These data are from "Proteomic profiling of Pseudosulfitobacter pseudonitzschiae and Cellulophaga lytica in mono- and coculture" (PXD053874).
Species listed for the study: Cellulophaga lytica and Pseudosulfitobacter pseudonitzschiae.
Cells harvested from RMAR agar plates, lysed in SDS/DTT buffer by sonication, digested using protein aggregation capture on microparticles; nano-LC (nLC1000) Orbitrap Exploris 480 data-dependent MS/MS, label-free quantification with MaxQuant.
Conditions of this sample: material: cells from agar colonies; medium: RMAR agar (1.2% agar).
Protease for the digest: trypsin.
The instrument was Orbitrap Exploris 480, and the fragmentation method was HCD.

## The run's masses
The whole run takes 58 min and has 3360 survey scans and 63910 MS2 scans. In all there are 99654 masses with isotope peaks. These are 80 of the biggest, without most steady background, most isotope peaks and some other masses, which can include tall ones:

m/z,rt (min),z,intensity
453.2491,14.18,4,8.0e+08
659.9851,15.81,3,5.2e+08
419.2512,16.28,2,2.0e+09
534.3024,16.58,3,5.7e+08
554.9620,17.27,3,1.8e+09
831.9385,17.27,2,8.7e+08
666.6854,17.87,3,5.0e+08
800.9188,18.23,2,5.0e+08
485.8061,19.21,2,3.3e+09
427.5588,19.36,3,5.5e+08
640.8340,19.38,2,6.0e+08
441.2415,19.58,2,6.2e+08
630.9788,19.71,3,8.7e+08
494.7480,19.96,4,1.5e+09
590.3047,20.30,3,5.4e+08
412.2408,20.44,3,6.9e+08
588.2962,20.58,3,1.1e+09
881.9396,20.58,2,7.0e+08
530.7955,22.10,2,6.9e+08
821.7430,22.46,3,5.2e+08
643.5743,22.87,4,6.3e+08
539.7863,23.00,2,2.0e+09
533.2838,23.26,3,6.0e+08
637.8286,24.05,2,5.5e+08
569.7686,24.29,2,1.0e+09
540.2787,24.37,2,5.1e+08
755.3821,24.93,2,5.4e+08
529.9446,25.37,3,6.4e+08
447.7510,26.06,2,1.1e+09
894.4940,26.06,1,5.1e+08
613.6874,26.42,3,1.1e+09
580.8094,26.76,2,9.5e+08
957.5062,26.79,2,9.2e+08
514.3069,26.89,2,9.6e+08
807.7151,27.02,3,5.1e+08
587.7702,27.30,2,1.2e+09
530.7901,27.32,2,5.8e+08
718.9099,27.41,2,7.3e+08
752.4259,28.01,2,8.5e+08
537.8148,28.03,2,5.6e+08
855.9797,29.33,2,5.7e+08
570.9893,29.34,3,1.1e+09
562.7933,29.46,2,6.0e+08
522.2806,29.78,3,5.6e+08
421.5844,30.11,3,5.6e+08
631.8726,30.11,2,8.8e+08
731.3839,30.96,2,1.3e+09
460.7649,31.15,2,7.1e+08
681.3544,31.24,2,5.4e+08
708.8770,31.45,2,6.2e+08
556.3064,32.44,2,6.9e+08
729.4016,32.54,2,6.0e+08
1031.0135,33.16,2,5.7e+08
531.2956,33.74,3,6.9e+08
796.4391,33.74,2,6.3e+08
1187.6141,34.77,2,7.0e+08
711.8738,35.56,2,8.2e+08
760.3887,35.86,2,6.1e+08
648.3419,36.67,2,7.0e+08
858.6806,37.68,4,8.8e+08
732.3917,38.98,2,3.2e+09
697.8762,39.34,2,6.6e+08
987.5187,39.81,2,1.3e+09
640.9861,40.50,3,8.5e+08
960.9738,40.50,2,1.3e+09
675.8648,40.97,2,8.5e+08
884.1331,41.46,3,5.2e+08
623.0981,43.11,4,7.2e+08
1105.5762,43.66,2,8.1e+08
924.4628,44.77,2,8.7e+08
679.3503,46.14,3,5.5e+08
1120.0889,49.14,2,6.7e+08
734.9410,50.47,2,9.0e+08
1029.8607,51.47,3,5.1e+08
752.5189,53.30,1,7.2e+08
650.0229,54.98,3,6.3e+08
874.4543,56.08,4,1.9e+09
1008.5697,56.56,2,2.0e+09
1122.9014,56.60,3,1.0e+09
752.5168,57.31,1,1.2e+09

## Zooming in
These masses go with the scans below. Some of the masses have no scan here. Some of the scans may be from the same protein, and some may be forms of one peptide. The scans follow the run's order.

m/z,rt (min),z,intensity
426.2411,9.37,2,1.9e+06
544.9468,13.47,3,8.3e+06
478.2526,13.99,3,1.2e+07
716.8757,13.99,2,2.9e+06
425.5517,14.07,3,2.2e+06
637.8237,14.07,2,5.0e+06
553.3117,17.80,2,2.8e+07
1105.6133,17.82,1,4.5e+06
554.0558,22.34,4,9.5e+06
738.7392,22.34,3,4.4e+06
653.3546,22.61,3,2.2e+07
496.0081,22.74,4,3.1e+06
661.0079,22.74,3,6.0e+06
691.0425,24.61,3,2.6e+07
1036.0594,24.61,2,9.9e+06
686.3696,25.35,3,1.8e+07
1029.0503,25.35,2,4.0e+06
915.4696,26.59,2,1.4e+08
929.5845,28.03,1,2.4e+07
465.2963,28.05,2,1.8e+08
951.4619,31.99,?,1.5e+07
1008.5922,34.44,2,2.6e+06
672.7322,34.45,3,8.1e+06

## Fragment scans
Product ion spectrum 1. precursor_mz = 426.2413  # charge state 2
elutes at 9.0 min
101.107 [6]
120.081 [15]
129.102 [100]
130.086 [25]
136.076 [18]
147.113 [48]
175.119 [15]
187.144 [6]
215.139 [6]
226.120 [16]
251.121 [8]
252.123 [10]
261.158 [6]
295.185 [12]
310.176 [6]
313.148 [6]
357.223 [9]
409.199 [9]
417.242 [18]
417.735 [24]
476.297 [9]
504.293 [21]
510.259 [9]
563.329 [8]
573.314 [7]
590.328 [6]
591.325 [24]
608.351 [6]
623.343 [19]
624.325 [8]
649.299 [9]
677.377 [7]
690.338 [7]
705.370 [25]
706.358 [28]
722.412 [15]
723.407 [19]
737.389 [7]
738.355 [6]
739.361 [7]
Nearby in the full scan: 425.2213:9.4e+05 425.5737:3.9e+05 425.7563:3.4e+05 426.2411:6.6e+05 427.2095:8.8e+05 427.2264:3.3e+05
Peptide call: RTVFSNK
Chance of being right: 0.60
Not ruled out: something else 0.40
Fragment ions: 101.107: immonium K | 120.081: immonium F | 129.102: y1-H2O | 130.086: y1-NH3 | 147.113: y1 | 261.158: y2 | 357.223: b3 | 417.242: parent-H2O²⁺ | 476.297: a4 | 504.293: b4 | 563.329: a5 | 573.314: b5-H2O | 591.325: b5 | 677.377: a6 | 705.370: b6

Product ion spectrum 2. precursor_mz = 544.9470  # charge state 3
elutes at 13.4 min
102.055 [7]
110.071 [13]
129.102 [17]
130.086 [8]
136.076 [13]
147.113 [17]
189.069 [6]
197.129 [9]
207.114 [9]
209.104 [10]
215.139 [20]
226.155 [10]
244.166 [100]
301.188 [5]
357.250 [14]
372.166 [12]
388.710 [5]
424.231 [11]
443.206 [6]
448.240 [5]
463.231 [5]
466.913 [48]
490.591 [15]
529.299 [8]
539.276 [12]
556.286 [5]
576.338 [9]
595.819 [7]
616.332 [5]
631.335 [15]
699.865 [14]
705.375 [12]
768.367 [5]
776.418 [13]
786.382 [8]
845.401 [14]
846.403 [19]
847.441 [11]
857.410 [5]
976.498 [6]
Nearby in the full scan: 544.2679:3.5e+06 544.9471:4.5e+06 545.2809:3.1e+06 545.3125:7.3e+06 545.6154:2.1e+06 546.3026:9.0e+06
Peptide call: YAHALTEAAEKETAK
Chance of being right: 0.99
Fragment ions: 102.055: immonium E | 110.071: immonium H | 129.102: y1-H2O | 130.086: y1-NH3 | 136.076: immonium Y | 147.113: y1 | 197.129: internal LT-H2O | 207.114: a2 | 209.104: internal AH | 215.139: internal LT | 301.188: y3-H2O | 372.166: b3 | 388.710: y7²⁺ | 424.231: y8²⁺ | 443.206: b4 | 448.240: y4 | 466.913: y13³⁺ | 490.591: y14³⁺ | 539.276: y10²⁺ | 556.286: b5 | 576.338: y5 | 595.819: y11²⁺ | 631.335: y12²⁺ | 699.865: y13²⁺ | 705.375: y6 | 768.367: b7-H2O | 776.418: y7 | 786.382: b7 | 847.441: y8 | 857.410: b8 | 976.498: y9

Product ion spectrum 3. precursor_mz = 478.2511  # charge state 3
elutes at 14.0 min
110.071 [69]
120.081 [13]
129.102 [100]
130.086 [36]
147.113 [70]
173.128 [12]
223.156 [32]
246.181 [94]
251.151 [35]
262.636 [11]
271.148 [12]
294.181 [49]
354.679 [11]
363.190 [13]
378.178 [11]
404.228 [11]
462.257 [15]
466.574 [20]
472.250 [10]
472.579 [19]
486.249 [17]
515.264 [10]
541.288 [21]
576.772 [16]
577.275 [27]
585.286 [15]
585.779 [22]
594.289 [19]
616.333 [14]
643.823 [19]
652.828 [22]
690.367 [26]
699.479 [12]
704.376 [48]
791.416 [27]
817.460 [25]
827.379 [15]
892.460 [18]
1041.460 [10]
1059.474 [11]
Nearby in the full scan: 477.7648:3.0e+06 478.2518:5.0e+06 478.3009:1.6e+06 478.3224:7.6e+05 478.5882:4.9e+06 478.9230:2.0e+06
Peptide call: KGFAHTTIDTDVK
Chance of being right: 0.90
Fragment ions: 110.071: immonium H | 120.081: immonium F | 129.102: y1-H2O | 130.086: y1-NH3 | 147.113: y1 | 246.181: y2 | 262.636: b5-NH3²⁺ | 271.148: b5²⁺ | 363.190: b7-H2O²⁺ | 404.228: b4 | 462.257: y4 | 472.250: parent-H2O³⁺ | 472.579: parent-NH3³⁺ | 486.249: b9²⁺ | 515.264: y9²⁺ | 541.288: b5 | 585.286: b11-H2O²⁺ | 585.779: b11-NH3²⁺ | 594.289: b11²⁺ | 643.823: b12²⁺ | 652.828: y12²⁺ | 690.367: y6 | 791.416: y7 | 892.460: y8

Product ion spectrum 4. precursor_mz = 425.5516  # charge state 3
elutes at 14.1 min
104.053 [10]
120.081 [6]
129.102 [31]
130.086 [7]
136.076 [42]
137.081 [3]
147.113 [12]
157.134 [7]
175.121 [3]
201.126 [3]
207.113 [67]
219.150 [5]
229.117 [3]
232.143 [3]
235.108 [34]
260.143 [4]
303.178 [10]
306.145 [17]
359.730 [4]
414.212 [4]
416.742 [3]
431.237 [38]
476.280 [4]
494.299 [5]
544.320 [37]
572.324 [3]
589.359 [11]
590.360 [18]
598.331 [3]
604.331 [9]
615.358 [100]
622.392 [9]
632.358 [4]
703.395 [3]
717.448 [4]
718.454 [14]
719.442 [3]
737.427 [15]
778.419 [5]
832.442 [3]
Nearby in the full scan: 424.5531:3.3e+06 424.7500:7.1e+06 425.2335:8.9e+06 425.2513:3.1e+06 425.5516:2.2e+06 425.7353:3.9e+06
Peptide call: AYAHALTEAAEK
Chance of being right: 0.90
Fragment ions: 129.102: y1-H2O | 130.086: y1-NH3 | 136.076: immonium Y | 137.081: immonium Y iso1 | 147.113: y1 | 207.113: a2 | 235.108: b2 | 306.145: b3 | 832.442: y8
Likely interfering peptide: AYAIQAGR [z=2] - 232.143: y2 | 303.178: y3 | 431.237: y4 | 544.320: y5 | 615.358: y6 | 778.419: y7

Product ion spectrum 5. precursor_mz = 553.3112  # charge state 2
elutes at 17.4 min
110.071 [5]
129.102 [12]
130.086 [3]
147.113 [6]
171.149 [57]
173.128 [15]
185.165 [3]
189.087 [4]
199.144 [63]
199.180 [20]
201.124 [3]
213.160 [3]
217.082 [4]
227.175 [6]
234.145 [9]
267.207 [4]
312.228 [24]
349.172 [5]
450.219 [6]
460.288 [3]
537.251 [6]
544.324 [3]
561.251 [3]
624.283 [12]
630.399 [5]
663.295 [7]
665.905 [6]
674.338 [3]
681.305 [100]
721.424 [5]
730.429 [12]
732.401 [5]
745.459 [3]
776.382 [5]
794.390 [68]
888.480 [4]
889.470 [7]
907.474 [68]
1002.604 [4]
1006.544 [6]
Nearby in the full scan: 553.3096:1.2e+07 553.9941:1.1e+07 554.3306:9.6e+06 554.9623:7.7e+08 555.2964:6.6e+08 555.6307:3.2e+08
Peptide call: VVIIGSSTDSK
Chance of being right: 0.99
Fragment ions: 129.102: y1-H2O | 130.086: y1-NH3 | 147.113: y1 | 171.149: a2 | 185.165: internal VI-CO | 189.087: internal ST | 199.144: b2 | 199.180: internal II-CO | 213.160: internal VI | 217.082: internal TD | 227.175: internal II | 234.145: y2 | 312.228: b3 | 349.172: y3 | 450.219: y4 | 537.251: y5 | 624.283: y6 | 663.295: y7-H2O | 681.305: y7 | 776.382: y8-H2O | 794.390: y8 | 889.470: y9-H2O | 907.474: y9 | 1006.544: y10

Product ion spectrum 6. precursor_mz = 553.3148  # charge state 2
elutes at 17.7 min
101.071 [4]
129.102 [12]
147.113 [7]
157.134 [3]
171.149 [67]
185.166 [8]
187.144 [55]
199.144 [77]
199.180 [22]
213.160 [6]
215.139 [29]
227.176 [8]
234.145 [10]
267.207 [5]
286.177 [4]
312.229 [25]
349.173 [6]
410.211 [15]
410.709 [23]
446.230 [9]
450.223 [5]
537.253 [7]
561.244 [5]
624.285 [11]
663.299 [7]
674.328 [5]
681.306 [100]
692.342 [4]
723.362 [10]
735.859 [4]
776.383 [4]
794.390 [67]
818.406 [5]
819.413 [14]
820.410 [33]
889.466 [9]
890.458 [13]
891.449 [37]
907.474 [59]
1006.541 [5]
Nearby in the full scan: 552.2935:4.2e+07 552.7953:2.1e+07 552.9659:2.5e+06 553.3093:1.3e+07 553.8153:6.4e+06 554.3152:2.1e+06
The same precursor as scan 5 and at about the same time. Shared peaks include that scan's y3, y4, y5, y6, y7, y8, y9 and y10.
Peptide call: VVIIGSSTDSK
Chance of being right: 0.90
Fragment ions: 129.102: y1-H2O | 147.113: y1 | 171.149: a2 | 185.166: internal VI-CO | 199.144: b2 | 199.180: internal II-CO | 213.160: internal VI | 227.176: internal II | 234.145: y2 | 312.229: b3 | 349.173: y3 | 450.223: y4 | 537.253: y5 | 624.285: y6 | 663.299: y7-H2O | 681.306: y7 | 776.383: y8-H2O | 794.390: y8 | 889.466: y9-H2O | 907.474: y9 | 1006.541: y10

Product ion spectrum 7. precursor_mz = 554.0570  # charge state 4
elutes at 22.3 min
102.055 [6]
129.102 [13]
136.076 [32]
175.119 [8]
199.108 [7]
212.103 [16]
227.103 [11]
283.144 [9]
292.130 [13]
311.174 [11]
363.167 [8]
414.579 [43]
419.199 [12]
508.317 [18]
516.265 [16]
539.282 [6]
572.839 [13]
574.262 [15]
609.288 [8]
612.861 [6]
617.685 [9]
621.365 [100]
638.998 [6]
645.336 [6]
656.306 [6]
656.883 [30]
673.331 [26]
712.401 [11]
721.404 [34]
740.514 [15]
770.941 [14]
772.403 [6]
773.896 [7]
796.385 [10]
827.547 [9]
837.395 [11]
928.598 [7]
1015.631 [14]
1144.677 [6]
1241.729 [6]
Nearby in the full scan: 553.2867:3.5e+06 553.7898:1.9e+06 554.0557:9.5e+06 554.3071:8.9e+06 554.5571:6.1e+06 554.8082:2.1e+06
Peptide call: AGYAPNVVEAPESTSPLKVKR
Chance of being right: 0.99
Fragment ions: 102.055: immonium E | 136.076: immonium Y | 175.119: y1 | 199.108: internal PE-CO | 212.103: internal PN | 227.103: internal PE | 292.130: b3 | 311.174: internal PNV | 363.167: b4 | 414.579: y11³⁺ | 508.317: y9²⁺ | 539.282: internal PNVVE | 572.839: y10²⁺ | 574.262: b6 | 617.685: y17³⁺ | 621.365: y11²⁺ | 645.336: a7 | 656.306: b7-NH3 | 656.883: y12²⁺ | 673.331: b7 | 712.401: y13-H2O²⁺ | 721.404: y13²⁺ | 740.514: y6 | 770.941: y14²⁺ | 772.403: b8 | 827.547: y7 | 928.598: y8 | 1015.631: y9 | 1144.677: y10 | 1241.729: y11

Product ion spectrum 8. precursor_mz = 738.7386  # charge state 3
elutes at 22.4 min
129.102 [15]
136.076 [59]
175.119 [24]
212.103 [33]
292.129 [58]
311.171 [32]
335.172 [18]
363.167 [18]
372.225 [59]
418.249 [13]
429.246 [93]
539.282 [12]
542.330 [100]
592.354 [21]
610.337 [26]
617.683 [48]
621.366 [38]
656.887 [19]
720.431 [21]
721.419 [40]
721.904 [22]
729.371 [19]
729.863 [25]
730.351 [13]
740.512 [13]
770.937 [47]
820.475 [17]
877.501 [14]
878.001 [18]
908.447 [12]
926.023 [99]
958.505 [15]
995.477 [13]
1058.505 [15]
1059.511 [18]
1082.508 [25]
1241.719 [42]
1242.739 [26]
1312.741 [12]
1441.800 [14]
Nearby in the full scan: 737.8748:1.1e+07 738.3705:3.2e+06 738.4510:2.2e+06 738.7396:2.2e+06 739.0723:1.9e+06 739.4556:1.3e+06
Peptide call: AGYAPNVVEAPESTSPLKVKR isolated at M+1
Chance of being right: 0.99
Fragment ions: 136.076: immonium Y | 175.119: y1 | 292.129: b3 | 311.171: internal PNV | 335.172: a4 | 363.167: b4 | 539.282: internal PNVVE | 621.366: y11²⁺ | 656.887: y12²⁺ | 740.512: y6 | 770.937: y14²⁺ | 820.475: y15²⁺ | 877.501: y16²⁺ | 878.001: y16²⁺ iso1 | 926.023: y17²⁺ | 1241.719: y11 | 1441.800: y13

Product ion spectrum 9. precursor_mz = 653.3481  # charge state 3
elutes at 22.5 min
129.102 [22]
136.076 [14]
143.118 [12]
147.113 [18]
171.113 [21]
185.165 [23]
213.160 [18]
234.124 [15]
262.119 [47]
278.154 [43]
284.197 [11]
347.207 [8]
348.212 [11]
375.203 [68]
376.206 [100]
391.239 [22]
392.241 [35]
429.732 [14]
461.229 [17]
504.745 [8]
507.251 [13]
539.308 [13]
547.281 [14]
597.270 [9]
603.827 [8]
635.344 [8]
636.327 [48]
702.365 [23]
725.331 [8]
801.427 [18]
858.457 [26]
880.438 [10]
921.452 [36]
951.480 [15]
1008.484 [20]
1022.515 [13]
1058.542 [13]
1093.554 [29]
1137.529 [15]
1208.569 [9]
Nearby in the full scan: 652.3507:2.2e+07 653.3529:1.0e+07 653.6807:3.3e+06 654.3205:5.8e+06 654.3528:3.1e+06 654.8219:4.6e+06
Peptide call: KAGYAPNVVEAPESTSPLK
Chance of being right: 0.80
Not ruled out: something else 0.20
Fragment ions: 129.102: y1-H2O | 136.076: immonium Y | 147.113: y1 | 429.732: y8²⁺ | 702.365: b7 | 801.427: b8 | 858.457: y8 | 1058.542: y10

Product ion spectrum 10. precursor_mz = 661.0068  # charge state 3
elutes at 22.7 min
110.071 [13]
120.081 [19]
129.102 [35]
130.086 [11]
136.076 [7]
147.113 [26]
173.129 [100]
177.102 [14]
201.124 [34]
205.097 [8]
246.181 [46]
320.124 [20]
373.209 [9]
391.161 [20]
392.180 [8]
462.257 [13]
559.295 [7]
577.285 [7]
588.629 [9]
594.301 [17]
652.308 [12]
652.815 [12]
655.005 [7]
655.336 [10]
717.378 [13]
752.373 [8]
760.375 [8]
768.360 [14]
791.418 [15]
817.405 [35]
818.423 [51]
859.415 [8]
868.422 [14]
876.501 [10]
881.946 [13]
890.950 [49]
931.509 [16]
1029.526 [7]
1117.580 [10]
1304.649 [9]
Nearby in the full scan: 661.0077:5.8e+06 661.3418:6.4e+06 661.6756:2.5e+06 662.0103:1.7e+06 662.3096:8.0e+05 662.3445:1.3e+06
Against scan 3, this peptide measures about 548.27 Da heavier. Recurring here: that scan's y1, y2, y4, y7 and y12²⁺. Moved by the same mass, divided by the ion's charge: scan 3's b9²⁺ to 760.375 (b14²⁺ here), b11²⁺ to 868.422 (b16²⁺ here).
Peptide call: TVFSNKGFAHTTIDTDVK
Chance of being right: 0.99
Fragment ions: 110.071: immonium H | 120.081: immonium F | 129.102: y1-H2O | 130.086: y1-NH3 | 147.113: y1 | 173.129: a2 | 177.102: internal GF-CO | 201.124: b2 | 205.097: internal GF | 246.181: y2 | 462.257: y4 | 577.285: y5 | 594.301: y16³⁺ | 652.815: y12²⁺ | 655.005: parent-H2O³⁺ | 655.336: parent-NH3³⁺ | 760.375: b14²⁺ | 791.418: y7 | 817.405: y15²⁺ | 859.415: b16-H2O²⁺ | 868.422: b16²⁺ | 881.946: y16-H2O²⁺ | 890.950: y16²⁺ | 1029.526: y9 | 1304.649: y12

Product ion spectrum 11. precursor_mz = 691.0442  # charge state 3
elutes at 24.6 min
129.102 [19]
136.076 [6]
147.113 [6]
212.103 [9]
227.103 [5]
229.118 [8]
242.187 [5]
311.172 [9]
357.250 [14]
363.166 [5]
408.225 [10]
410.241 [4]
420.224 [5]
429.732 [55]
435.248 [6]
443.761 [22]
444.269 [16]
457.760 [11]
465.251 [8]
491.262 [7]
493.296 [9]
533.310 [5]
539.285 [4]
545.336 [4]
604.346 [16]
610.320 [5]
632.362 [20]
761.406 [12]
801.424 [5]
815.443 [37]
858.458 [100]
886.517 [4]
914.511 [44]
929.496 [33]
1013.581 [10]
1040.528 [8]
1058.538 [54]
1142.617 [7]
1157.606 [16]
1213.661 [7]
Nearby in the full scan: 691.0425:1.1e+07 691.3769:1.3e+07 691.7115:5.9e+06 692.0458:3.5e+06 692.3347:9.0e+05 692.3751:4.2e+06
Peptide call: LKAGYAPNVVEAPESTSPLK
Chance of being right: 0.99
Fragment ions: 129.102: y1-H2O | 136.076: immonium Y | 147.113: y1 | 212.103: internal PN | 227.103: internal PE | 229.118: internal VE | 242.187: b2 | 311.172: internal PNV | 357.250: y3 | 363.166: internal AGYA | 408.225: b8²⁺ | 410.241: internal PNVV | 420.224: internal KAGY | 429.732: y8²⁺ | 457.760: b9²⁺ | 465.251: y9²⁺ | 533.310: b5 | 539.285: internal PNVVE | 604.346: b6 | 610.320: internal PNVVEA | 632.362: y6 | 761.406: y7 | 815.443: b8 | 858.458: y8 | 886.517: a9 | 914.511: b9 | 929.496: y9 | 1013.581: b10 | 1040.528: y10-H2O | 1058.538: y10 | 1142.617: b11 | 1157.606: y11 | 1213.661: b12

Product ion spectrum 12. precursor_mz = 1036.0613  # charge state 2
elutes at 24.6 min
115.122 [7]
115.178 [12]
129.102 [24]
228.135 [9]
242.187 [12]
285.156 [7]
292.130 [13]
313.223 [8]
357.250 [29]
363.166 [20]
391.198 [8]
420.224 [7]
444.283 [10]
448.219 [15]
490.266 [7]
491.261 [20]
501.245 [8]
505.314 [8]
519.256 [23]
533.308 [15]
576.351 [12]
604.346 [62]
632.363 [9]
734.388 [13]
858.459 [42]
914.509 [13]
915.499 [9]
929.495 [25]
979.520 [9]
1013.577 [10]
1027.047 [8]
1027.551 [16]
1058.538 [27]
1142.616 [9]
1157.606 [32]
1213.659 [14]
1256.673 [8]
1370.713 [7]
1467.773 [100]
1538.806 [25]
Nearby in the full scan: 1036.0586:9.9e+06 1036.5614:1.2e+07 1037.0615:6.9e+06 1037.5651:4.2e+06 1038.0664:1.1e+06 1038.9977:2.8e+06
Same neutral mass as scan 11, in a different charge state and at about the same time. Recurring here: that scan's b11, b12, y3, y6, y8, y9, y10 and y11.
Peptide call: LKAGYAPNVVEAPESTSPLK
Chance of being right: 0.99
Fragment ions: 129.102: y1-H2O | 242.187: b2 | 292.130: internal AGY | 313.223: b3 | 357.250: y3 | 363.166: internal AGYA | 420.224: internal KAGY | 444.283: y4 | 505.314: a5 | 533.308: b5 | 576.351: a6 | 604.346: b6 | 632.363: y6 | 734.388: y14²⁺ | 858.459: y8 | 914.509: b9 | 929.495: y9 | 979.520: y19²⁺ | 1013.577: b10 | 1027.047: parent-H2O²⁺ | 1027.551: parent-NH3²⁺ | 1058.538: y10 | 1142.616: b11 | 1157.606: y11 | 1213.659: b12 | 1256.673: y12 | 1370.713: y13 | 1467.773: y14 | 1538.806: y15

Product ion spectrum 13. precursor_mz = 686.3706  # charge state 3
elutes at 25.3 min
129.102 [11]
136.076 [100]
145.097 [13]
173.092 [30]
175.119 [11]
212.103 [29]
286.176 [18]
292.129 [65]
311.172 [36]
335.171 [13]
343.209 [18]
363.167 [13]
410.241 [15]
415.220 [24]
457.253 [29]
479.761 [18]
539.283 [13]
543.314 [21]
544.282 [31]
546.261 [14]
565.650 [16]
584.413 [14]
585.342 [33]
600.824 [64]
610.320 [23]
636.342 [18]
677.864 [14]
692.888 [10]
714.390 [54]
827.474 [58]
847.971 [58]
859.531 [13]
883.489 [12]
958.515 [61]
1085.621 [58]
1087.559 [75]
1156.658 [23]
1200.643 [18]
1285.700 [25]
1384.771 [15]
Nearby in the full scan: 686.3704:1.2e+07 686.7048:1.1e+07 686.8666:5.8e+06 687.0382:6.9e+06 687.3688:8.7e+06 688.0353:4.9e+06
Relative to scan 7, the neutral mass is about 156.11 Da lighter. Recurring here: scan 7's b3 and b4. Moved by the same mass, divided by the ion's charge: scan 7's y6 to 584.413 (y5 here), y9 to 859.531 (y8 here), y11 to 1085.621 (y10 here), y11²⁺ to 543.314 (y10²⁺ here), y14²⁺ to 692.888 (y13²⁺ here).
Peptide call: AGYAPNVVEAPESTSPLKVK
Chance of being right: 0.90
Fragment ions: 129.102: y1-H2O | 136.076: immonium Y | 292.129: b3 | 311.172: internal PNV | 335.171: a4 | 363.167: b4 | 410.241: internal PNVV | 539.283: internal PNVVE | 543.314: y10²⁺ | 584.413: y5 | 610.320: internal PNVVEA | 692.888: y13²⁺ | 847.971: y16²⁺ | 859.531: y8 | 883.489: y17²⁺ | 1085.621: y10 | 1156.658: y11 | 1285.700: y12 | 1384.771: y13

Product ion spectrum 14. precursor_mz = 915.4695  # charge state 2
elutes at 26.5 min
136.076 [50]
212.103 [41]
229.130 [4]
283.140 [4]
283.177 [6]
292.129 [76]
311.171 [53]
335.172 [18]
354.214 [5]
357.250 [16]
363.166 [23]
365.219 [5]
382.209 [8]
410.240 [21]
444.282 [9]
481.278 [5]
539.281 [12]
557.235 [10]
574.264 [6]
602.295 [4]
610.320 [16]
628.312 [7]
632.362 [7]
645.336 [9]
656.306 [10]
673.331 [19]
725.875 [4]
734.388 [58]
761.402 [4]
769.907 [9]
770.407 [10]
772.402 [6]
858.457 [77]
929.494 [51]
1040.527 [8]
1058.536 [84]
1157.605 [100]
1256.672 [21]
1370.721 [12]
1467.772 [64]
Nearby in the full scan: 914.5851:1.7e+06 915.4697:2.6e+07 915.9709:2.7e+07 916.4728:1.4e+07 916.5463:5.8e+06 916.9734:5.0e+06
Against scan 13, this peptide measures about 227.17 Da lighter. The peaks in common include that scan's b3 and b4. Moved by the same mass: that scan's y5 to 357.250 (y3 here), y8 to 632.362 (y6 here), y10 to 858.457 (y8 here), y11 to 929.494 (y9 here), y12 to 1058.536 (y10 here).
Peptide call: AGYAPNVVEAPESTSPLK
Chance of being right: 0.99
Fragment ions: 136.076: immonium Y | 212.103: internal PN | 283.140: internal APN | 292.129: b3 | 311.171: internal PNV | 335.172: a4 | 357.250: y3 | 363.166: b4 | 382.209: internal APNV | 410.240: internal PNVV | 444.282: y4 | 539.281: internal PNVVE | 557.235: b6-NH3 | 574.264: b6 | 610.320: internal PNVVEA | 632.362: y6 | 645.336: a7 | 656.306: b7-NH3 | 673.331: b7 | 725.875: y14-NH3²⁺ | 734.388: y14²⁺ | 761.402: y7 | 769.907: y15²⁺ | 770.407: y15²⁺ iso1 | 772.402: b8 | 858.457: y8 | 929.494: y9 | 1040.527: y10-H2O | 1058.536: y10 | 1157.605: y11 | 1256.672: y12 | 1370.721: y13 | 1467.772: y14

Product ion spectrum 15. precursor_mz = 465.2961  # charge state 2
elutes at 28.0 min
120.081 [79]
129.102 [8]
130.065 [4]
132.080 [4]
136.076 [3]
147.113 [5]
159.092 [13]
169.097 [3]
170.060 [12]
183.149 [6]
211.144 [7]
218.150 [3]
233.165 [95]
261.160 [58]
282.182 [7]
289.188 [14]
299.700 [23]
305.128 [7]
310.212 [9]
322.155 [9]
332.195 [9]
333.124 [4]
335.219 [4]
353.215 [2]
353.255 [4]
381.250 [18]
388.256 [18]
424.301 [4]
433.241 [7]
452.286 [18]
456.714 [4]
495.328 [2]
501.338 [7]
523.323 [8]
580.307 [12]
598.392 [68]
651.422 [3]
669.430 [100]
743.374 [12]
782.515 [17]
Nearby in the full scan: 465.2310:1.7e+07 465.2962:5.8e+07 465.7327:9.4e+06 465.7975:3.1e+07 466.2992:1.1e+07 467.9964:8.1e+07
Peptide call: FLAPIVAAK
Chance of being right: 0.99
Fragment ions: 120.081: immonium F | 129.102: y1-H2O | 147.113: y1 | 169.097: internal AP | 183.149: internal PI-CO | 211.144: internal PI | 218.150: y2 | 233.165: a2 | 261.160: b2 | 282.182: internal LAP | 289.188: y3 | 299.700: y6²⁺ | 310.212: internal PIV | 332.195: b3 | 335.219: y7²⁺ | 381.250: internal APIV | 388.256: y4 | 452.286: internal PIVAA | 501.338: y5 | 598.392: y6 | 669.430: y7 | 782.515: y8

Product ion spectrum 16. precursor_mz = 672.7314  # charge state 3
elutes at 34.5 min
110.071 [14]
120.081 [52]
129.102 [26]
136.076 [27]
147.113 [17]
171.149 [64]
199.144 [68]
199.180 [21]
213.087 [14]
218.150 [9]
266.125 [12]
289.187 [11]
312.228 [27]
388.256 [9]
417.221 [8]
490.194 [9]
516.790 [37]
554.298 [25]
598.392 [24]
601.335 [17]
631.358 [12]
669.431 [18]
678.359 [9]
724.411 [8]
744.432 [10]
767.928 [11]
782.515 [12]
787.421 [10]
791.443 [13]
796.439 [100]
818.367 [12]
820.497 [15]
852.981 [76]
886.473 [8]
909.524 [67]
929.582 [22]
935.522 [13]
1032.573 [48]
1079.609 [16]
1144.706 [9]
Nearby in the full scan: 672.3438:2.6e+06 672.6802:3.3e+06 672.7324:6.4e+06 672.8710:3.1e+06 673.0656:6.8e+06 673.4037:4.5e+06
Relative to scan 6, this peptide measures about 910.56 Da heavier. The peaks in common include that scan's b2, b3 and y1. Moved by the same mass: scan 6's y2 to 1144.706 (y11 here).
Peptide call: VVIIGSSTDSKFLAPIVAAK
Chance of being right: 0.99
Fragment ions: 120.081: immonium F | 129.102: y1-H2O | 147.113: y1 | 171.149: a2 | 199.144: b2 | 218.150: y2 | 289.187: y3 | 312.228: b3 | 388.256: y4 | 598.392: y6 | 669.431: y7 | 724.411: y14²⁺ | 767.928: y15²⁺ | 782.515: y8 | 796.439: y16²⁺ | 852.981: y17²⁺ | 909.524: y18²⁺ | 929.582: y9 | 1144.706: y11

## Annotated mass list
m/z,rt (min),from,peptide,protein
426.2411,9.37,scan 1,RTVFSNK (uncertain),"Electron transfer flavoprotein alpha subunit (F0RD75), if the peptide is right"
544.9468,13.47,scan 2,YAHALTEAAEKETAK,Electron transfer flavoprotein alpha subunit (F0RD75)
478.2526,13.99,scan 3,KGFAHTTIDTDVK,Electron transfer flavoprotein alpha subunit (F0RD75)
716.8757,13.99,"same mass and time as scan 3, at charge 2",KGFAHTTIDTDVK,Electron transfer flavoprotein alpha subunit (F0RD75)
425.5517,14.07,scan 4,AYAHALTEAAEK,Electron transfer flavoprotein alpha subunit (F0RD75)
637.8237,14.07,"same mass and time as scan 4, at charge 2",AYAHALTEAAEK,Electron transfer flavoprotein alpha subunit (F0RD75)
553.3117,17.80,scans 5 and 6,VVIIGSSTDSK,Electron transfer flavoprotein alpha subunit (F0RD75)
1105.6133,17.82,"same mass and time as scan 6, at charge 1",VVIIGSSTDSK,Electron transfer flavoprotein alpha subunit (F0RD75)
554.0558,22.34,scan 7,AGYAPNVVEAPESTSPLKVKR,Electron transfer flavoprotein alpha subunit (F0RD75)
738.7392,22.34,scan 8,AGYAPNVVEAPESTSPLKVKR isolated at M+1,Electron transfer flavoprotein alpha subunit (F0RD75)
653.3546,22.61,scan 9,KAGYAPNVVEAPESTSPLK (uncertain),"Electron transfer flavoprotein alpha subunit (F0RD75), if the peptide is right"
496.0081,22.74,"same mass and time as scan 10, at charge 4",TVFSNKGFAHTTIDTDVK,Electron transfer flavoprotein alpha subunit (F0RD75)
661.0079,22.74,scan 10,TVFSNKGFAHTTIDTDVK,Electron transfer flavoprotein alpha subunit (F0RD75)
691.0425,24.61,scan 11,LKAGYAPNVVEAPESTSPLK,Electron transfer flavoprotein alpha subunit (F0RD75)
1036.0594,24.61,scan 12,LKAGYAPNVVEAPESTSPLK,Electron transfer flavoprotein alpha subunit (F0RD75)
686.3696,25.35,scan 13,AGYAPNVVEAPESTSPLKVK,Electron transfer flavoprotein alpha subunit (F0RD75)
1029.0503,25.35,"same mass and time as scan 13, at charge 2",AGYAPNVVEAPESTSPLKVK,Electron transfer flavoprotein alpha subunit (F0RD75)
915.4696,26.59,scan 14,AGYAPNVVEAPESTSPLK,Electron transfer flavoprotein alpha subunit (F0RD75)
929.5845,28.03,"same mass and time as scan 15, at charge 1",FLAPIVAAK,Electron transfer flavoprotein alpha subunit (F0RD75)
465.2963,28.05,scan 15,FLAPIVAAK,Electron transfer flavoprotein alpha subunit (F0RD75)
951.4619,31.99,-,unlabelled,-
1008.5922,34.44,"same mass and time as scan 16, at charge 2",VVIIGSSTDSKFLAPIVAAK,Electron transfer flavoprotein alpha subunit (F0RD75)
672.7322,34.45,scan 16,VVIIGSSTDSKFLAPIVAAK,Electron transfer flavoprotein alpha subunit (F0RD75)

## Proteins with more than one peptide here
- Scans 2, 3, 4, 5, 6, 7, 8, 10, 11, 12, 13, 14, 15 and 16: 11 peptides of Electron transfer flavoprotein alpha subunit (Celly_1954, F0RD75). These scans cover residues 72-148 of its 322 residues. Scans 1 and 9 may belong here too.